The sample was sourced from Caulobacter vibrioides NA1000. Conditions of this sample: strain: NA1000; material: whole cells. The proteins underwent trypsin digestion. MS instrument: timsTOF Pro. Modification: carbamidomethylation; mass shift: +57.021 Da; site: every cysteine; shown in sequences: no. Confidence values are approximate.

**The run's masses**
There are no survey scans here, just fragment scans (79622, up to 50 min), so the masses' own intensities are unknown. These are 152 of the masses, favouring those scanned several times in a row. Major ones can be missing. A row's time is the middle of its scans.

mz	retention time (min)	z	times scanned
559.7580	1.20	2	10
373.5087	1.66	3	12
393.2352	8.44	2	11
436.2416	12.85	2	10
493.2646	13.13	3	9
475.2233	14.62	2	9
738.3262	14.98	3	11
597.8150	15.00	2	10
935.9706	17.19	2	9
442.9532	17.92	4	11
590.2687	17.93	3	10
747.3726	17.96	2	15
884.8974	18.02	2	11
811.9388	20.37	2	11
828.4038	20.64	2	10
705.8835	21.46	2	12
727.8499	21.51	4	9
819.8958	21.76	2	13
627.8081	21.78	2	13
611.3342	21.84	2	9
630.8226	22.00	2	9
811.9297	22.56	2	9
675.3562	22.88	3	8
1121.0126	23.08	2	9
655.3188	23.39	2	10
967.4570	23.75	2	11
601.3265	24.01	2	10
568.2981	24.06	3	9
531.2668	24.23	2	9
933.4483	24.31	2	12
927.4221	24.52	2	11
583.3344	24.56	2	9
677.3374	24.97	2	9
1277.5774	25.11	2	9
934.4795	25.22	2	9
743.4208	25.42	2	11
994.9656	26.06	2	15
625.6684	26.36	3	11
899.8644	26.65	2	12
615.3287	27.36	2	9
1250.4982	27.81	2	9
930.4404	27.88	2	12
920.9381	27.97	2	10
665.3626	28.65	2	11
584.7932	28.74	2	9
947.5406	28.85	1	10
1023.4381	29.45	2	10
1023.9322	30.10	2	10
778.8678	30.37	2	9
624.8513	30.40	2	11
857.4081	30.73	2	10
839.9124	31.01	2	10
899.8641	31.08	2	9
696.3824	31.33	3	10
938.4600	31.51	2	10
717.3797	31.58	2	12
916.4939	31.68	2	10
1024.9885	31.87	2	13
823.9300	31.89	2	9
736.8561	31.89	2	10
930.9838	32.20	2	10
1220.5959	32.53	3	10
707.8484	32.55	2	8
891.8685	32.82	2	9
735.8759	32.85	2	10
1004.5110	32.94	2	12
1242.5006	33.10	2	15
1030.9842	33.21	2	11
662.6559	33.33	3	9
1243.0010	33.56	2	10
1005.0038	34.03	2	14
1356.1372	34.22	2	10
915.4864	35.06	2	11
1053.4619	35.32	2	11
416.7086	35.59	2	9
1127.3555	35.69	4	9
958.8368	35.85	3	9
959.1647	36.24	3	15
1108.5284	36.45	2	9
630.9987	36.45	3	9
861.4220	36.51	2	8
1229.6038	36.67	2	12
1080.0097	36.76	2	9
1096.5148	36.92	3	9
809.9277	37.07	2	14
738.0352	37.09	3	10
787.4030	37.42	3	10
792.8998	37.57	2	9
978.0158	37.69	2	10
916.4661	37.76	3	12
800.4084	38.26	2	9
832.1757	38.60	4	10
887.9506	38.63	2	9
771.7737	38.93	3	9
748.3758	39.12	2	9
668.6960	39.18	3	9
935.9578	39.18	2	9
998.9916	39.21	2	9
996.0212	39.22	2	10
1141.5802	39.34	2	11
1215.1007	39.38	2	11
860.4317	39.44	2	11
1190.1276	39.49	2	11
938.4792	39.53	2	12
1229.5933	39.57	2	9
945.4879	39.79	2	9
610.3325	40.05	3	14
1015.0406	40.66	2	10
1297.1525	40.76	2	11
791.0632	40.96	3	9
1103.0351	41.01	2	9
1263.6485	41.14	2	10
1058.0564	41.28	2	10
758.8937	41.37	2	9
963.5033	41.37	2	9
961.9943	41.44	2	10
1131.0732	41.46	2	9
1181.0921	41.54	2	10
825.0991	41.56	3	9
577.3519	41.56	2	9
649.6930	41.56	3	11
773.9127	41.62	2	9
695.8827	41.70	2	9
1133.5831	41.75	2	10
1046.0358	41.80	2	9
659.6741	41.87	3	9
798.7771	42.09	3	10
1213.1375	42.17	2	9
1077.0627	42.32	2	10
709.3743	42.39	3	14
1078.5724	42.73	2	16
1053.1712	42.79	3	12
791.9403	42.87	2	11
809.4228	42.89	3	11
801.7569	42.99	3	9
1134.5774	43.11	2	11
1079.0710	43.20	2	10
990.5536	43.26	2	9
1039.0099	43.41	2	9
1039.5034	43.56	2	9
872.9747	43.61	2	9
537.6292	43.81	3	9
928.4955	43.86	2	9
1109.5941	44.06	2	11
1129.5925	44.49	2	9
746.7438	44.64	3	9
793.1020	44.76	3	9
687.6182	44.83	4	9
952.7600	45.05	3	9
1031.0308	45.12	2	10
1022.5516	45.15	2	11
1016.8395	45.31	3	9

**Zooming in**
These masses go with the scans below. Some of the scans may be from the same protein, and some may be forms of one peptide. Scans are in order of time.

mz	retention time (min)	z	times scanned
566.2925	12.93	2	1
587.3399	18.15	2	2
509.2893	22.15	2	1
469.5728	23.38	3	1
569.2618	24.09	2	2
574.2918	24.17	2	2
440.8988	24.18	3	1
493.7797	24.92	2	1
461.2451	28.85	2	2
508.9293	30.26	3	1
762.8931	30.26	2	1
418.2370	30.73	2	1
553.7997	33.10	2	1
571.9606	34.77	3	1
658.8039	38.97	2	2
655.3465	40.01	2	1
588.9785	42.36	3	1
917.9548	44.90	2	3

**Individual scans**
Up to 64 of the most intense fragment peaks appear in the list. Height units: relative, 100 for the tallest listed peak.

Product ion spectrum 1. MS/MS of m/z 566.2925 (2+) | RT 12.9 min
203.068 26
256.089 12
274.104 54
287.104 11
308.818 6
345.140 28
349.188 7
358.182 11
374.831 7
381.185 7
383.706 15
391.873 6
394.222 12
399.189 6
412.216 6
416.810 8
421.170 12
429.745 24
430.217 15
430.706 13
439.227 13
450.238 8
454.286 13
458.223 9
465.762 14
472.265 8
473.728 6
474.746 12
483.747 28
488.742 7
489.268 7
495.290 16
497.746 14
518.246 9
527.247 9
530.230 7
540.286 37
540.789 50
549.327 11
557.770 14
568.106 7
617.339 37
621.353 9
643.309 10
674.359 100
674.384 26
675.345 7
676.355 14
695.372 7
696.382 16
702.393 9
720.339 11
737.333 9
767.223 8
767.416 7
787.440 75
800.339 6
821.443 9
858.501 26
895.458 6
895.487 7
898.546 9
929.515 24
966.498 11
Sequence: SDAALGQAKDR - very strong
Protein: site-specific DNA-methyltransferase (adenine-specific) (CCNA_00869, A0A0H3C6H9)
Assigned peaks: 203.068 b(2) | 256.089 b(3)-H2O | 274.104 b(3) | 345.140 b(4) | 394.222 y(7)(2+) | 429.745 y(8)(2+) | 458.223 b(5) | 557.770 precursor-NH3(2+) | 617.339 y(5) | 643.309 b(7) | 674.359 y(6) | 787.440 y(7) | 929.515 y(9)

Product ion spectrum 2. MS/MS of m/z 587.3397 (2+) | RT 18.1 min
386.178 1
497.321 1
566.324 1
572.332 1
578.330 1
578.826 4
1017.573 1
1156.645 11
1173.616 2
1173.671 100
Sequence: RAGLVTTNSVR - weak
Protein: site-specific DNA-methyltransferase (adenine-specific) (CCNA_00869, A0A0H3C6H9), if the peptide is right
Assigned peaks: 497.321 b(5) | 578.330 precursor-H2O(2+) | 578.826 precursor-NH3(2+) | 1017.573 y(10) | 1173.671 precursor

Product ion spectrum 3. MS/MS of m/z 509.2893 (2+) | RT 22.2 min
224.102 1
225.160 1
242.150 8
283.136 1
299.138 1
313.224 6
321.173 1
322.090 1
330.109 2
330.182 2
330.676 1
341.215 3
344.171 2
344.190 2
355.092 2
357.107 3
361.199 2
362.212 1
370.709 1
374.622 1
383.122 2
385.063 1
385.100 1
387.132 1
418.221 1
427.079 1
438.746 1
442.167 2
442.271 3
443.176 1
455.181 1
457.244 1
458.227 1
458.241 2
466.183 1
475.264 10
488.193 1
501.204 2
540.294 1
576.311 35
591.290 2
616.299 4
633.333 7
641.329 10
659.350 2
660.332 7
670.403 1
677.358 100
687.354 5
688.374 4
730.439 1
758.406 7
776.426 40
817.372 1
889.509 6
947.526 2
Sequence: AGLVTTNSVR - very strong
Protein: site-specific DNA-methyltransferase (adenine-specific) (CCNA_00869, A0A0H3C6H9)
Assigned peaks: 242.150 b(3) | 313.224 a(4) | 341.215 b(4) | 344.190 y(3)-NH3 | 442.271 b(5) | 458.241 y(4)-NH3 | 475.264 y(4) | 576.311 y(5) | 659.350 y(6)-H2O | 660.332 y(6)-NH3 | 677.358 y(6) | 776.426 y(7) | 889.509 y(8)

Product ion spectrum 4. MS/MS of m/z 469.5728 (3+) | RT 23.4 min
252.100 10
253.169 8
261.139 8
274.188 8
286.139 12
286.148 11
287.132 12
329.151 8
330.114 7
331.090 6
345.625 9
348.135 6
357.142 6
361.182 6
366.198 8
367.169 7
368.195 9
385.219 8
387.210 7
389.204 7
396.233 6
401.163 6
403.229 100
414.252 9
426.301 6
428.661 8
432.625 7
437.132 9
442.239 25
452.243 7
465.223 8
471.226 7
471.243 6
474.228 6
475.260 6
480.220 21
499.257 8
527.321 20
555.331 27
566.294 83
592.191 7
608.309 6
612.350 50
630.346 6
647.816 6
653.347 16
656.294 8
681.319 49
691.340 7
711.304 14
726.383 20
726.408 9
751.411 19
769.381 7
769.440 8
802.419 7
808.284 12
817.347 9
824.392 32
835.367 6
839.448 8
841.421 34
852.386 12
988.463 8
Sequence: LRDGLGNDYVER - very strong
Protein: site-specific DNA-methyltransferase (adenine-specific) (CCNA_00869, A0A0H3C6H9)
Assigned peaks: 253.169 b(2)-NH3 | 286.139 int. DGL | 286.148 y(2)-H2O | 287.132 y(2)-NH3 | 368.195 b(3)-NH3 | 385.219 b(3) | 403.229 y(3) | 442.239 b(4) | 474.228 y(8)-H2O(2+) | 555.331 b(5) | 566.294 y(4) | 612.350 b(6) | 681.319 y(5) | 726.383 b(7) | 824.392 b(8)-NH3 | 835.367 y(7)-NH3 | 841.421 b(8) | 852.386 y(7)

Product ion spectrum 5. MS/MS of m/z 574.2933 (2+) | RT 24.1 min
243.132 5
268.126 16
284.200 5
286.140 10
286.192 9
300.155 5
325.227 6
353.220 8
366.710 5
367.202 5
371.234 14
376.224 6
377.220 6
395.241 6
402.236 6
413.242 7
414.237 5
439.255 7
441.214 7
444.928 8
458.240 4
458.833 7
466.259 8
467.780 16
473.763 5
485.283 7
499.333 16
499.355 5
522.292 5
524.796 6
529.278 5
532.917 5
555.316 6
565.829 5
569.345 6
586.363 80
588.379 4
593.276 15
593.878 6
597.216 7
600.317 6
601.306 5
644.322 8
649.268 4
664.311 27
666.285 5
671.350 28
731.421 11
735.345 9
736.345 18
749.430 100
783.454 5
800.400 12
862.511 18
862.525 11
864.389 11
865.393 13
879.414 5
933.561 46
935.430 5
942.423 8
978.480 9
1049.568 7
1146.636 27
Sequence: AVLEAAAEAM[+15.9949]R - strong
Protein: site-specific DNA-methyltransferase (adenine-specific) (CCNA_00869, A0A0H3C6H9)
Assigned peaks: 284.200 b(3) | 413.242 b(4) | 458.240 y(4)-CH4SO | 466.259 b(5)-H2O | 529.278 y(5)-CH4SO | 555.316 b(6) | 593.276 y(5) | 600.317 y(6)-CH4SO | 664.311 y(6) | 671.350 y(7)-CH4SO | 735.345 y(7) | 864.389 y(8)

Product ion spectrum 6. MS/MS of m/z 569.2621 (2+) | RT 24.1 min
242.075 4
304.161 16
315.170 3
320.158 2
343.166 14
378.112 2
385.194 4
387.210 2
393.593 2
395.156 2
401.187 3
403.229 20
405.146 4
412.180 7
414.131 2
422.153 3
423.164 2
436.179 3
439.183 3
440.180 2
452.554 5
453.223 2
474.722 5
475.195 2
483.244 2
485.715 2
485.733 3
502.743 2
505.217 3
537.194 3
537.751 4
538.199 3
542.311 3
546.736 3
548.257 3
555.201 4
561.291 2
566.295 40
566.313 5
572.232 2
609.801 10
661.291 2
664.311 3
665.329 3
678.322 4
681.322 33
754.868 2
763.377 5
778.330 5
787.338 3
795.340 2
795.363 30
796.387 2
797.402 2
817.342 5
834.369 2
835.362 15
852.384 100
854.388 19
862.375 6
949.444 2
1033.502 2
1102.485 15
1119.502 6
Compared with scan 4, the neutral mass is about 269.19 Da lighter. Recurring here: scan 4's y(3), y(4), y(5) and y(7). Shifted by that mass: that scan's b(6) to 343.166 (b(4) here), b(8) to 572.232 (b(6) here).
Sequence: DGLGNDYVER - very strong
Protein: site-specific DNA-methyltransferase (adenine-specific) (CCNA_00869, A0A0H3C6H9)
Assigned peaks: 304.161 y(2) | 343.166 b(4) | 403.229 y(3) | 440.180 b(5)-NH3 | 474.722 y(8)-NH3(2+) | 483.244 y(8)(2+) | 502.743 y(9)-H2O(2+) | 555.201 b(6)-NH3 | 566.295 y(4) | 572.232 b(6) | 681.322 y(5) | 778.330 y(6)-NH3 | 795.363 y(6) | 817.342 b(8)-NH3 | 834.369 b(8) | 835.362 y(7)-NH3 | 852.384 y(7)

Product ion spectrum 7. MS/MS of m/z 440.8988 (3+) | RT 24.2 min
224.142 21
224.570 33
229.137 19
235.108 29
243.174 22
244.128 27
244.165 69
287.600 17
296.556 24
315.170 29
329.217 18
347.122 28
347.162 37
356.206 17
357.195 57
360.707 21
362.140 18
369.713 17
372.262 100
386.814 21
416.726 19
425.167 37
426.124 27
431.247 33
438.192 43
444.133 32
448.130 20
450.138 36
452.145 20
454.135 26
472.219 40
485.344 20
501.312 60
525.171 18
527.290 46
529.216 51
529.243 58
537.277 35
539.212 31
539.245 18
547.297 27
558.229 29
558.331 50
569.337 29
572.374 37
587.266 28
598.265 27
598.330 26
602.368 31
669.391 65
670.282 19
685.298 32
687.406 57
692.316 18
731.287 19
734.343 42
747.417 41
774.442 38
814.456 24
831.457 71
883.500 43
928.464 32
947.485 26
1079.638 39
Sequence: QVFDGSDSLKPK - very strong
Protein: site-specific DNA-methyltransferase (adenine-specific) (CCNA_00869, A0A0H3C6H9)
Assigned peaks: 243.174 y(4)(2+) | 244.165 y(2) | 329.217 int. SLK | 347.122 int. GSDS | 357.195 b(3)-H2O | 372.262 y(3) | 472.219 b(4)-H2O | 485.344 y(4) | 529.243 b(5)-H2O | 572.374 y(5) | 669.391 y(6)-H2O | 687.406 y(6) | 731.287 b(7)-H2O | 774.442 y(7) | 831.457 y(8) | 928.464 y(9)-H2O

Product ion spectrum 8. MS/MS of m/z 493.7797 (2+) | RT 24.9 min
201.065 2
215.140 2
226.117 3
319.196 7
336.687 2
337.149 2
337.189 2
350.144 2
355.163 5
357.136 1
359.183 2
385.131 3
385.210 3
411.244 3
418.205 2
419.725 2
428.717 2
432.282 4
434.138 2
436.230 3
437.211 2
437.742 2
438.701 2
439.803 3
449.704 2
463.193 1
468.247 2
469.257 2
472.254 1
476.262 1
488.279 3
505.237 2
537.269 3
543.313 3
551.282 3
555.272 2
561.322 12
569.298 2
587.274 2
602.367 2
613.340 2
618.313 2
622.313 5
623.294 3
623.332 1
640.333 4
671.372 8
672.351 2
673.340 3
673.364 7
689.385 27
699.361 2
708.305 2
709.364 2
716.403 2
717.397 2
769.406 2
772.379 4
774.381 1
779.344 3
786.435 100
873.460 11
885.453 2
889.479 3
Sequence: ISPQELTAK - very strong
Protein: site-specific DNA-methyltransferase (adenine-specific) (CCNA_00869, A0A0H3C6H9)
Assigned peaks: 215.140 int. LT | 226.117 int. PQ | 319.196 y(3) | 336.687 y(6)-NH3(2+) | 337.149 int. PQE-H2O | 355.163 int. PQE | 385.210 y(7)-NH3(2+) | 428.717 y(8)-NH3(2+) | 432.282 y(4) | 468.247 int. PQEL | 537.269 b(5)-H2O | 543.313 y(5)-H2O | 555.272 b(5) | 561.322 y(5) | 671.372 y(6)-H2O | 672.351 y(6)-NH3 | 689.385 y(6) | 769.406 b(7) | 786.435 y(7) | 873.460 y(8)

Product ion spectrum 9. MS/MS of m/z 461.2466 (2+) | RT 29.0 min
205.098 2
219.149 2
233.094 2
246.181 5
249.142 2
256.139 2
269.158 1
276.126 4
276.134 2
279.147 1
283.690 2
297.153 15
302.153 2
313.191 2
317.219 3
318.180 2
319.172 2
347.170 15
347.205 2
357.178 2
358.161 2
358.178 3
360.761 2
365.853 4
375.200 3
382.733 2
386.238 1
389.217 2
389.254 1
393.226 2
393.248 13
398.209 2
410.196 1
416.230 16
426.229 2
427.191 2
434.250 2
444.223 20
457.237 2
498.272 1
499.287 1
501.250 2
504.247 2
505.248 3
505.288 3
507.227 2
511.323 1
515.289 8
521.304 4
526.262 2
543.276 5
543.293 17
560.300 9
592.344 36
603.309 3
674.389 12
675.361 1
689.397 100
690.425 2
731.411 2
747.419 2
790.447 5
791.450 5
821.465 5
Sequence: MTPAQFVK - very strong
Protein: site-specific DNA-methyltransferase (adenine-specific) (CCNA_00869, A0A0H3C6H9)
Assigned peaks: 205.098 a(2) | 233.094 b(2) | 246.181 y(2) | 276.134 int. QF | 297.153 int. PAQ | 302.153 a(3) | 347.170 int. AQF | 375.200 int. QFV | 393.248 y(3) | 444.223 int. PAQF | 521.304 y(4) | 543.293 int. PAQFV | 592.344 y(5) | 689.397 y(6) | 790.447 y(7)

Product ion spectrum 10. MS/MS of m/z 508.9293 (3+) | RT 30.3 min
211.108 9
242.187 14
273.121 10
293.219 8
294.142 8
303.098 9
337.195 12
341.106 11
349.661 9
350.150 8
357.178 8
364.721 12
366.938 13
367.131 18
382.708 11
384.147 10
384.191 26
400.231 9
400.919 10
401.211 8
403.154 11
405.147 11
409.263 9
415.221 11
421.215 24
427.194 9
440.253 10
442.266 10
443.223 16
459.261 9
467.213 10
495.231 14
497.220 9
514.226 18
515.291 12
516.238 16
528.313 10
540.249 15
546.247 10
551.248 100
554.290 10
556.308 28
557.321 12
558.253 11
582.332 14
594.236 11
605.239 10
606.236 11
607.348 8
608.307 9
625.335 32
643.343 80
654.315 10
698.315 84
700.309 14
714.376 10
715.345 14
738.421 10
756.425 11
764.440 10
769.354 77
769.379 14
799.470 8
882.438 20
Sequence: LKENASIAFMGDTK - strong
Protein: site-specific DNA-methyltransferase (adenine-specific) (CCNA_00869, A0A0H3C6H9)
Assigned peaks: 242.187 b(2) | 273.121 int. NAS | 349.661 y(6)(2+) | 350.150 int. AFM | 443.223 int. KENA | 528.313 a(5) | 551.248 y(5) | 556.308 b(5) | 625.335 b(6)-H2O | 643.343 b(6) | 698.315 y(6) | 738.421 b(7)-H2O | 756.425 b(7) | 769.354 y(7) | 882.438 y(8)

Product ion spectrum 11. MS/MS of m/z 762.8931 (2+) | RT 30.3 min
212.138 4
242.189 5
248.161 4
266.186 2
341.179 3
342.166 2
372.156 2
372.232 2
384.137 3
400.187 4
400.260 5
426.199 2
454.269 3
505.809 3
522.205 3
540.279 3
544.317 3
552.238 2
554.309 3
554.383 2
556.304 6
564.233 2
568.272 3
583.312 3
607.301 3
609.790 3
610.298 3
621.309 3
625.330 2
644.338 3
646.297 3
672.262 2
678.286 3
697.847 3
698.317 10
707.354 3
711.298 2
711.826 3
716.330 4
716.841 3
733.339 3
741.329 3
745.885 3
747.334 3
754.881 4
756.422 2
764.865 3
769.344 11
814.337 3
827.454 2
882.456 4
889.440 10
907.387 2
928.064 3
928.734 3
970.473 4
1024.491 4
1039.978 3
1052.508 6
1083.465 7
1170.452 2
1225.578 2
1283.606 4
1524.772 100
The same neutral mass as scan 10, in a different charge state and at about the same time. Shared peaks include scan 10's b(2), b(5), b(7), y(6), y(7) and y(8).
Sequence: LKENASIAFMGDTK - strong
Protein: site-specific DNA-methyltransferase (adenine-specific) (CCNA_00869, A0A0H3C6H9)
Assigned peaks: 242.189 b(2) | 248.161 y(2) | 556.304 b(5) | 625.330 b(6)-H2O | 697.847 y(13)-NH3(2+) | 698.317 y(6) | 756.422 b(7) | 769.344 y(7) | 827.454 b(8) | 882.456 y(8) | 1283.606 y(12) | 1524.772 precursor

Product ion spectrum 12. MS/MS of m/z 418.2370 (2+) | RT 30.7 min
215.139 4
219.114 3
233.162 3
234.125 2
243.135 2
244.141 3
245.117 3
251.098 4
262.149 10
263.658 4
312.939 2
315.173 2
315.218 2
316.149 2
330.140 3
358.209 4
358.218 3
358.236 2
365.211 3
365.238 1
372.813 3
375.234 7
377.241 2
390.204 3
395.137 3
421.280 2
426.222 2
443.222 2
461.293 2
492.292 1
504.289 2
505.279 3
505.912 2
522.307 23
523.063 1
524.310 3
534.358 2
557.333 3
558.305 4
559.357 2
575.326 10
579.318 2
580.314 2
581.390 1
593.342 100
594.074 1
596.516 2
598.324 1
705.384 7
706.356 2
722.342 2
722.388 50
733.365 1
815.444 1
Sequence: LEAFLSR - very strong
Protein: site-specific DNA-methyltransferase (adenine-specific) (CCNA_00869, A0A0H3C6H9)
Assigned peaks: 215.139 a(2) | 219.114 int. AF | 243.135 b(2) | 244.141 y(2)-H2O | 262.149 y(2) | 358.209 y(3)-NH3 | 375.234 y(3) | 443.222 b(4)-H2O | 504.289 y(4)-H2O | 505.279 y(4)-NH3 | 522.307 y(4) | 575.326 y(5)-H2O | 593.342 y(5) | 722.388 y(6)

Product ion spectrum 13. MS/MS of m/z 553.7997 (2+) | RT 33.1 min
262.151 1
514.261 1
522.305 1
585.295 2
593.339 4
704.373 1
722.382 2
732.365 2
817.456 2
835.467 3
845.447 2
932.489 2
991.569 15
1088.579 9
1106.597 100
Against scan 12, this peptide measures about 271.13 Da heavier. The peaks in common include that scan's y(2), y(4), y(5) and y(6). Shifted by that mass: scan 12's b(2) to 514.261 (b(4) here).
Sequence: DRLEAFLSR - very strong
Protein: site-specific DNA-methyltransferase (adenine-specific) (CCNA_00869, A0A0H3C6H9)
Assigned peaks: 262.151 y(2) | 514.261 b(4) | 522.305 y(4) | 585.295 b(5) | 593.339 y(5) | 704.373 y(6)-H2O | 722.382 y(6) | 732.365 b(6) | 817.456 y(7)-H2O | 835.467 y(7) | 845.447 b(7) | 932.489 b(8) | 991.569 y(8) | 1106.597 precursor

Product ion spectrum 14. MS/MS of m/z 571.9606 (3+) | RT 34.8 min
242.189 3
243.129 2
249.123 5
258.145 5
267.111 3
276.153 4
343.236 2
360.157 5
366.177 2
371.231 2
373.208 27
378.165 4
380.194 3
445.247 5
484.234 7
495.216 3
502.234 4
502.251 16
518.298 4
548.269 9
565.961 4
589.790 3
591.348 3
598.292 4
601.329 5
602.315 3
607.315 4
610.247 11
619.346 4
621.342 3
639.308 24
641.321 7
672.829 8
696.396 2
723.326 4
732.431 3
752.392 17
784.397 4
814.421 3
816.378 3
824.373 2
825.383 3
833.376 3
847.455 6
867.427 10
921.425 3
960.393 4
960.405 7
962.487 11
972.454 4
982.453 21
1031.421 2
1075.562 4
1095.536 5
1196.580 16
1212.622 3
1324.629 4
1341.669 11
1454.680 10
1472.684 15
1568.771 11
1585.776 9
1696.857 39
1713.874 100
Sequence: KIEFTLDDLHEPEK - very strong
Protein: site-specific DNA-methyltransferase (adenine-specific) (CCNA_00869, A0A0H3C6H9)
Assigned peaks: 242.189 b(2) | 249.123 int. FT | 258.145 y(2)-H2O | 267.111 int. HE | 276.153 y(2) | 343.236 a(3) | 360.157 int. EFT-H2O | 366.177 int. DLH | 371.231 b(3) | 373.208 y(3) | 378.165 int. EFT | 380.194 int. LHE | 484.234 y(4)-H2O | 502.251 y(4) | 518.298 b(4) | 548.269 y(9)(2+) | 565.961 precursor-H2O(3+) | 589.790 y(10)-H2O(2+) | 591.348 a(5) | 598.292 b(10)-NH3(2+) | 601.329 b(5)-H2O | 602.315 b(5)-NH3 | 619.346 b(5) | 639.308 y(5) | 732.431 b(6) | 752.392 y(6) | 784.397 b(13)(2+) | 847.455 b(7) | 867.427 y(7) | 962.487 b(8) | 982.453 y(8) | 1075.562 b(9) | 1095.536 y(9) | 1196.580 y(10) | 1212.622 b(10) | 1324.629 b(11)-NH3 | 1341.669 b(11) | 1454.680 y(12)-H2O | 1472.684 y(12) | 1568.771 y(13)-NH3 | 1585.776 y(13) | 1713.874 precursor

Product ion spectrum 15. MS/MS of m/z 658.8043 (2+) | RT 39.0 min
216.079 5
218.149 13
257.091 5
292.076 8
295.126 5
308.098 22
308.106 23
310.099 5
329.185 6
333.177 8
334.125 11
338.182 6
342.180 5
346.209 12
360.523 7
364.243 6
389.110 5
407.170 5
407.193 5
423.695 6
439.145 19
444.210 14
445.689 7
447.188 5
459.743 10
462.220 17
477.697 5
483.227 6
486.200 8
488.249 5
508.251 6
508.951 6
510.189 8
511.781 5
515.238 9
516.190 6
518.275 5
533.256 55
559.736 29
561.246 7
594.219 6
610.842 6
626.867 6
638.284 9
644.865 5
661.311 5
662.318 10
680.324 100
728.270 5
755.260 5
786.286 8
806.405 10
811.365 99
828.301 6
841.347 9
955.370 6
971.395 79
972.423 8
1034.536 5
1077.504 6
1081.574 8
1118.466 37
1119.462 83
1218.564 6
Sequence: VVFCMFAEDAK - very strong
Protein: site-specific DNA-methyltransferase (adenine-specific) (CCNA_00869, A0A0H3C6H9)
Assigned peaks: 218.149 y(2) | 292.076 int. CM | 308.106 int. FC | 333.177 y(3) | 346.209 b(3) | 439.145 int. FCM | 444.210 y(4)-H2O | 462.220 y(4) | 486.200 y(8)(2+) | 533.256 y(5) | 559.736 y(9)(2+) | 662.318 y(6)-H2O | 680.324 y(6) | 811.365 y(7) | 971.395 y(8) | 1118.466 y(9)

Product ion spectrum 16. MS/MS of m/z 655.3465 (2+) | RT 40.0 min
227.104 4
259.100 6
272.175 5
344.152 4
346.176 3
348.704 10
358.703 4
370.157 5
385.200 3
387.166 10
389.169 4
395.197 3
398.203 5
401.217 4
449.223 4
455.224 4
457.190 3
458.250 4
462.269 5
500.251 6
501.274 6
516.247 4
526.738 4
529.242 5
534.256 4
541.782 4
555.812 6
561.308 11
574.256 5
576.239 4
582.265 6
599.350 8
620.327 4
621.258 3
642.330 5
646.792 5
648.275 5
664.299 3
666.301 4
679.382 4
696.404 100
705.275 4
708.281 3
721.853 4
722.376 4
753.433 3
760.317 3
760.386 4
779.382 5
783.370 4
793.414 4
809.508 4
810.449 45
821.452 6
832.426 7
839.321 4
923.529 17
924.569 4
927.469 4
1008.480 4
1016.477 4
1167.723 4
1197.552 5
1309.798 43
Sequence: EAWLNPPDLVR - strong
Protein: site-specific DNA-methyltransferase (adenine-specific) (CCNA_00869, A0A0H3C6H9)
Assigned peaks: 348.704 y(6)(2+) | 387.166 b(3) | 462.269 y(8)(2+) | 500.251 b(4) | 599.350 y(5) | 679.382 y(6)-NH3 | 696.404 y(6) | 793.414 y(7)-NH3 | 810.449 y(7) | 923.529 y(8)

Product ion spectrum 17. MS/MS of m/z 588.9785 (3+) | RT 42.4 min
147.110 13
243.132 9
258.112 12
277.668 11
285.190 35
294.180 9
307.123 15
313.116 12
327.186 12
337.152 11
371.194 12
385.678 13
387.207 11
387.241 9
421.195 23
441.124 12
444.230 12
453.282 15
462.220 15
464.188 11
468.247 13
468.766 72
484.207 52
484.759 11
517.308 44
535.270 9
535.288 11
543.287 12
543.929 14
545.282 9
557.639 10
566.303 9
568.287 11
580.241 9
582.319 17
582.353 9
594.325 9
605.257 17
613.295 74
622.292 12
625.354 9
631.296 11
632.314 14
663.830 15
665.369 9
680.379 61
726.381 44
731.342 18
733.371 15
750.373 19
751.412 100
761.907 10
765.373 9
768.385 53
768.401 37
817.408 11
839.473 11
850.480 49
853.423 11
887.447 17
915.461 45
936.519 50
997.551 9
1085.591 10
Sequence: GKVPAEADFVAYWIAK - strong
Protein: site-specific DNA-methyltransferase (adenine-specific) (CCNA_00869, A0A0H3C6H9)
Assigned peaks: 147.110 y(1) | 285.190 b(3) | 327.186 b(7)(2+) | 453.282 b(5) | 484.207 int. PAEAD | 517.308 y(4) | 543.287 b(11)(2+) | 582.319 b(6) | 680.379 y(5) | 750.373 b(8)-H2O | 751.412 y(6) | 768.385 b(8) | 850.480 y(7) | 915.461 b(9) | 997.551 y(8)

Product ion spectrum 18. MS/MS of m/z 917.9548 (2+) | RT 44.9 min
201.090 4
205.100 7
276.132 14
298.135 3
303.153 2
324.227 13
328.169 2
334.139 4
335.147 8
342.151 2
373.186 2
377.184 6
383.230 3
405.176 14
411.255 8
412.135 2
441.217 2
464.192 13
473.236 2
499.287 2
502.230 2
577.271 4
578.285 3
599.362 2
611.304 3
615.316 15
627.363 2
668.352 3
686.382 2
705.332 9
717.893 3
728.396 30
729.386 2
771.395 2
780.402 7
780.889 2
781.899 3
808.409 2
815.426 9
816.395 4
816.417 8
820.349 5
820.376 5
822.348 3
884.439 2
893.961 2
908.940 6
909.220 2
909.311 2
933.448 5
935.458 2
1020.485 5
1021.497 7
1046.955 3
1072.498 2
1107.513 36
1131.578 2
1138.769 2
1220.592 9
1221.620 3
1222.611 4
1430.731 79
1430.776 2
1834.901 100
Sequence: GFAEPILSSLDQIECR - very strong
Protein: site-specific DNA-methyltransferase (adenine-specific) (CCNA_00869, A0A0H3C6H9)
Assigned peaks: 205.100 b(2) | 276.132 b(3) | 324.227 int. PIL | 335.147 y(2) | 377.184 a(4) | 405.176 b(4) | 464.192 y(3) | 502.230 b(5) | 577.271 y(4) | 615.316 b(6) | 705.332 y(5) | 728.396 b(7) | 771.395 y(13)-H2O(2+) | 780.402 y(13)(2+) | 815.426 b(8) | 820.349 y(6) | 884.439 b(9)-H2O | 908.940 precursor-H2O(2+) | 933.448 y(7) | 1020.485 y(8) | 1107.513 y(9) | 1220.592 y(10) | 1430.731 y(12) | 1834.901 precursor

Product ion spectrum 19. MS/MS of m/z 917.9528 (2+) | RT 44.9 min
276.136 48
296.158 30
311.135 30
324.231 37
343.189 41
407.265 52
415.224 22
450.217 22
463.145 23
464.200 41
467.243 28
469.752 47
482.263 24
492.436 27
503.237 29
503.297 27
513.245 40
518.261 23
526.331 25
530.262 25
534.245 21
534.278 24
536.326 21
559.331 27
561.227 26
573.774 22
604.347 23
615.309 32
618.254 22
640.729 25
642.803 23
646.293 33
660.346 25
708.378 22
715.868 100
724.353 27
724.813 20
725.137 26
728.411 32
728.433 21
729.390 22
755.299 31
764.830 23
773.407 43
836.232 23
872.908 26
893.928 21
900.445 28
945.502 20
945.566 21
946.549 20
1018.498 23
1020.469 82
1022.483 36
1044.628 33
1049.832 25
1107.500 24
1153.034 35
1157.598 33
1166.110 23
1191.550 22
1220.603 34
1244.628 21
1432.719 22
The same precursor as scan 18 and at about the same time. Shared peaks include that scan's b(3), b(6), b(7), y(3), y(8), y(9) and y(10).
Sequence: GFAEPILSSLDQIECR - strong
Protein: site-specific DNA-methyltransferase (adenine-specific) (CCNA_00869, A0A0H3C6H9)
Assigned peaks: 276.136 b(3) | 324.231 int. PIL | 464.200 y(3) | 615.309 b(6) | 715.868 y(12)(2+) | 728.411 b(7) | 1020.469 y(8) | 1107.500 y(9) | 1220.603 y(10)

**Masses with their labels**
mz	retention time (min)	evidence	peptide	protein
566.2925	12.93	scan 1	SDAALGQAKDR	site-specific DNA-methyltransferase (adenine-specific) (A0A0H3C6H9)
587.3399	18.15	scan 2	RAGLVTTNSVR (uncertain)	site-specific DNA-methyltransferase (adenine-specific) (A0A0H3C6H9), if the peptide is right
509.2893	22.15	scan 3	AGLVTTNSVR	site-specific DNA-methyltransferase (adenine-specific) (A0A0H3C6H9)
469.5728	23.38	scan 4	LRDGLGNDYVER	site-specific DNA-methyltransferase (adenine-specific) (A0A0H3C6H9)
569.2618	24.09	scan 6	DGLGNDYVER	site-specific DNA-methyltransferase (adenine-specific) (A0A0H3C6H9)
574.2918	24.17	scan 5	AVLEAAAEAM[+15.9949]R	site-specific DNA-methyltransferase (adenine-specific) (A0A0H3C6H9)
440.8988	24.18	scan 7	QVFDGSDSLKPK	site-specific DNA-methyltransferase (adenine-specific) (A0A0H3C6H9)
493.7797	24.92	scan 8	ISPQELTAK	site-specific DNA-methyltransferase (adenine-specific) (A0A0H3C6H9)
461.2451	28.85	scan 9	MTPAQFVK	site-specific DNA-methyltransferase (adenine-specific) (A0A0H3C6H9)
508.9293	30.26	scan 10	LKENASIAFMGDTK	site-specific DNA-methyltransferase (adenine-specific) (A0A0H3C6H9)
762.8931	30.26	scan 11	LKENASIAFMGDTK	site-specific DNA-methyltransferase (adenine-specific) (A0A0H3C6H9)
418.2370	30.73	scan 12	LEAFLSR	site-specific DNA-methyltransferase (adenine-specific) (A0A0H3C6H9)
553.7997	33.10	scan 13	DRLEAFLSR	site-specific DNA-methyltransferase (adenine-specific) (A0A0H3C6H9)
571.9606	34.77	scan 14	KIEFTLDDLHEPEK	site-specific DNA-methyltransferase (adenine-specific) (A0A0H3C6H9)
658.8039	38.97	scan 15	VVFCMFAEDAK	site-specific DNA-methyltransferase (adenine-specific) (A0A0H3C6H9)
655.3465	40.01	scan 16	EAWLNPPDLVR	site-specific DNA-methyltransferase (adenine-specific) (A0A0H3C6H9)
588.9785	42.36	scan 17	GKVPAEADFVAYWIAK	site-specific DNA-methyltransferase (adenine-specific) (A0A0H3C6H9)
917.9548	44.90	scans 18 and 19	GFAEPILSSLDQIECR	site-specific DNA-methyltransferase (adenine-specific) (A0A0H3C6H9)

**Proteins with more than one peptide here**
- Scans 1, 3, 4, 5, 6, 7, 8, 9, 10, 11, 12, 13, 14, 15, 16, 17, 18 and 19: 16 peptides of site-specific DNA-methyltransferase (adenine-specific) (CCNA_00869, A0A0H3C6H9). These scans cover residues 1-8, 123-136, 142-162, 191-201, 352-362, 386-403, 487-502, 533-544, 551-566, 579-588, 662-675 and 893-903 of its 985 residues. Scan 2 may belong here too.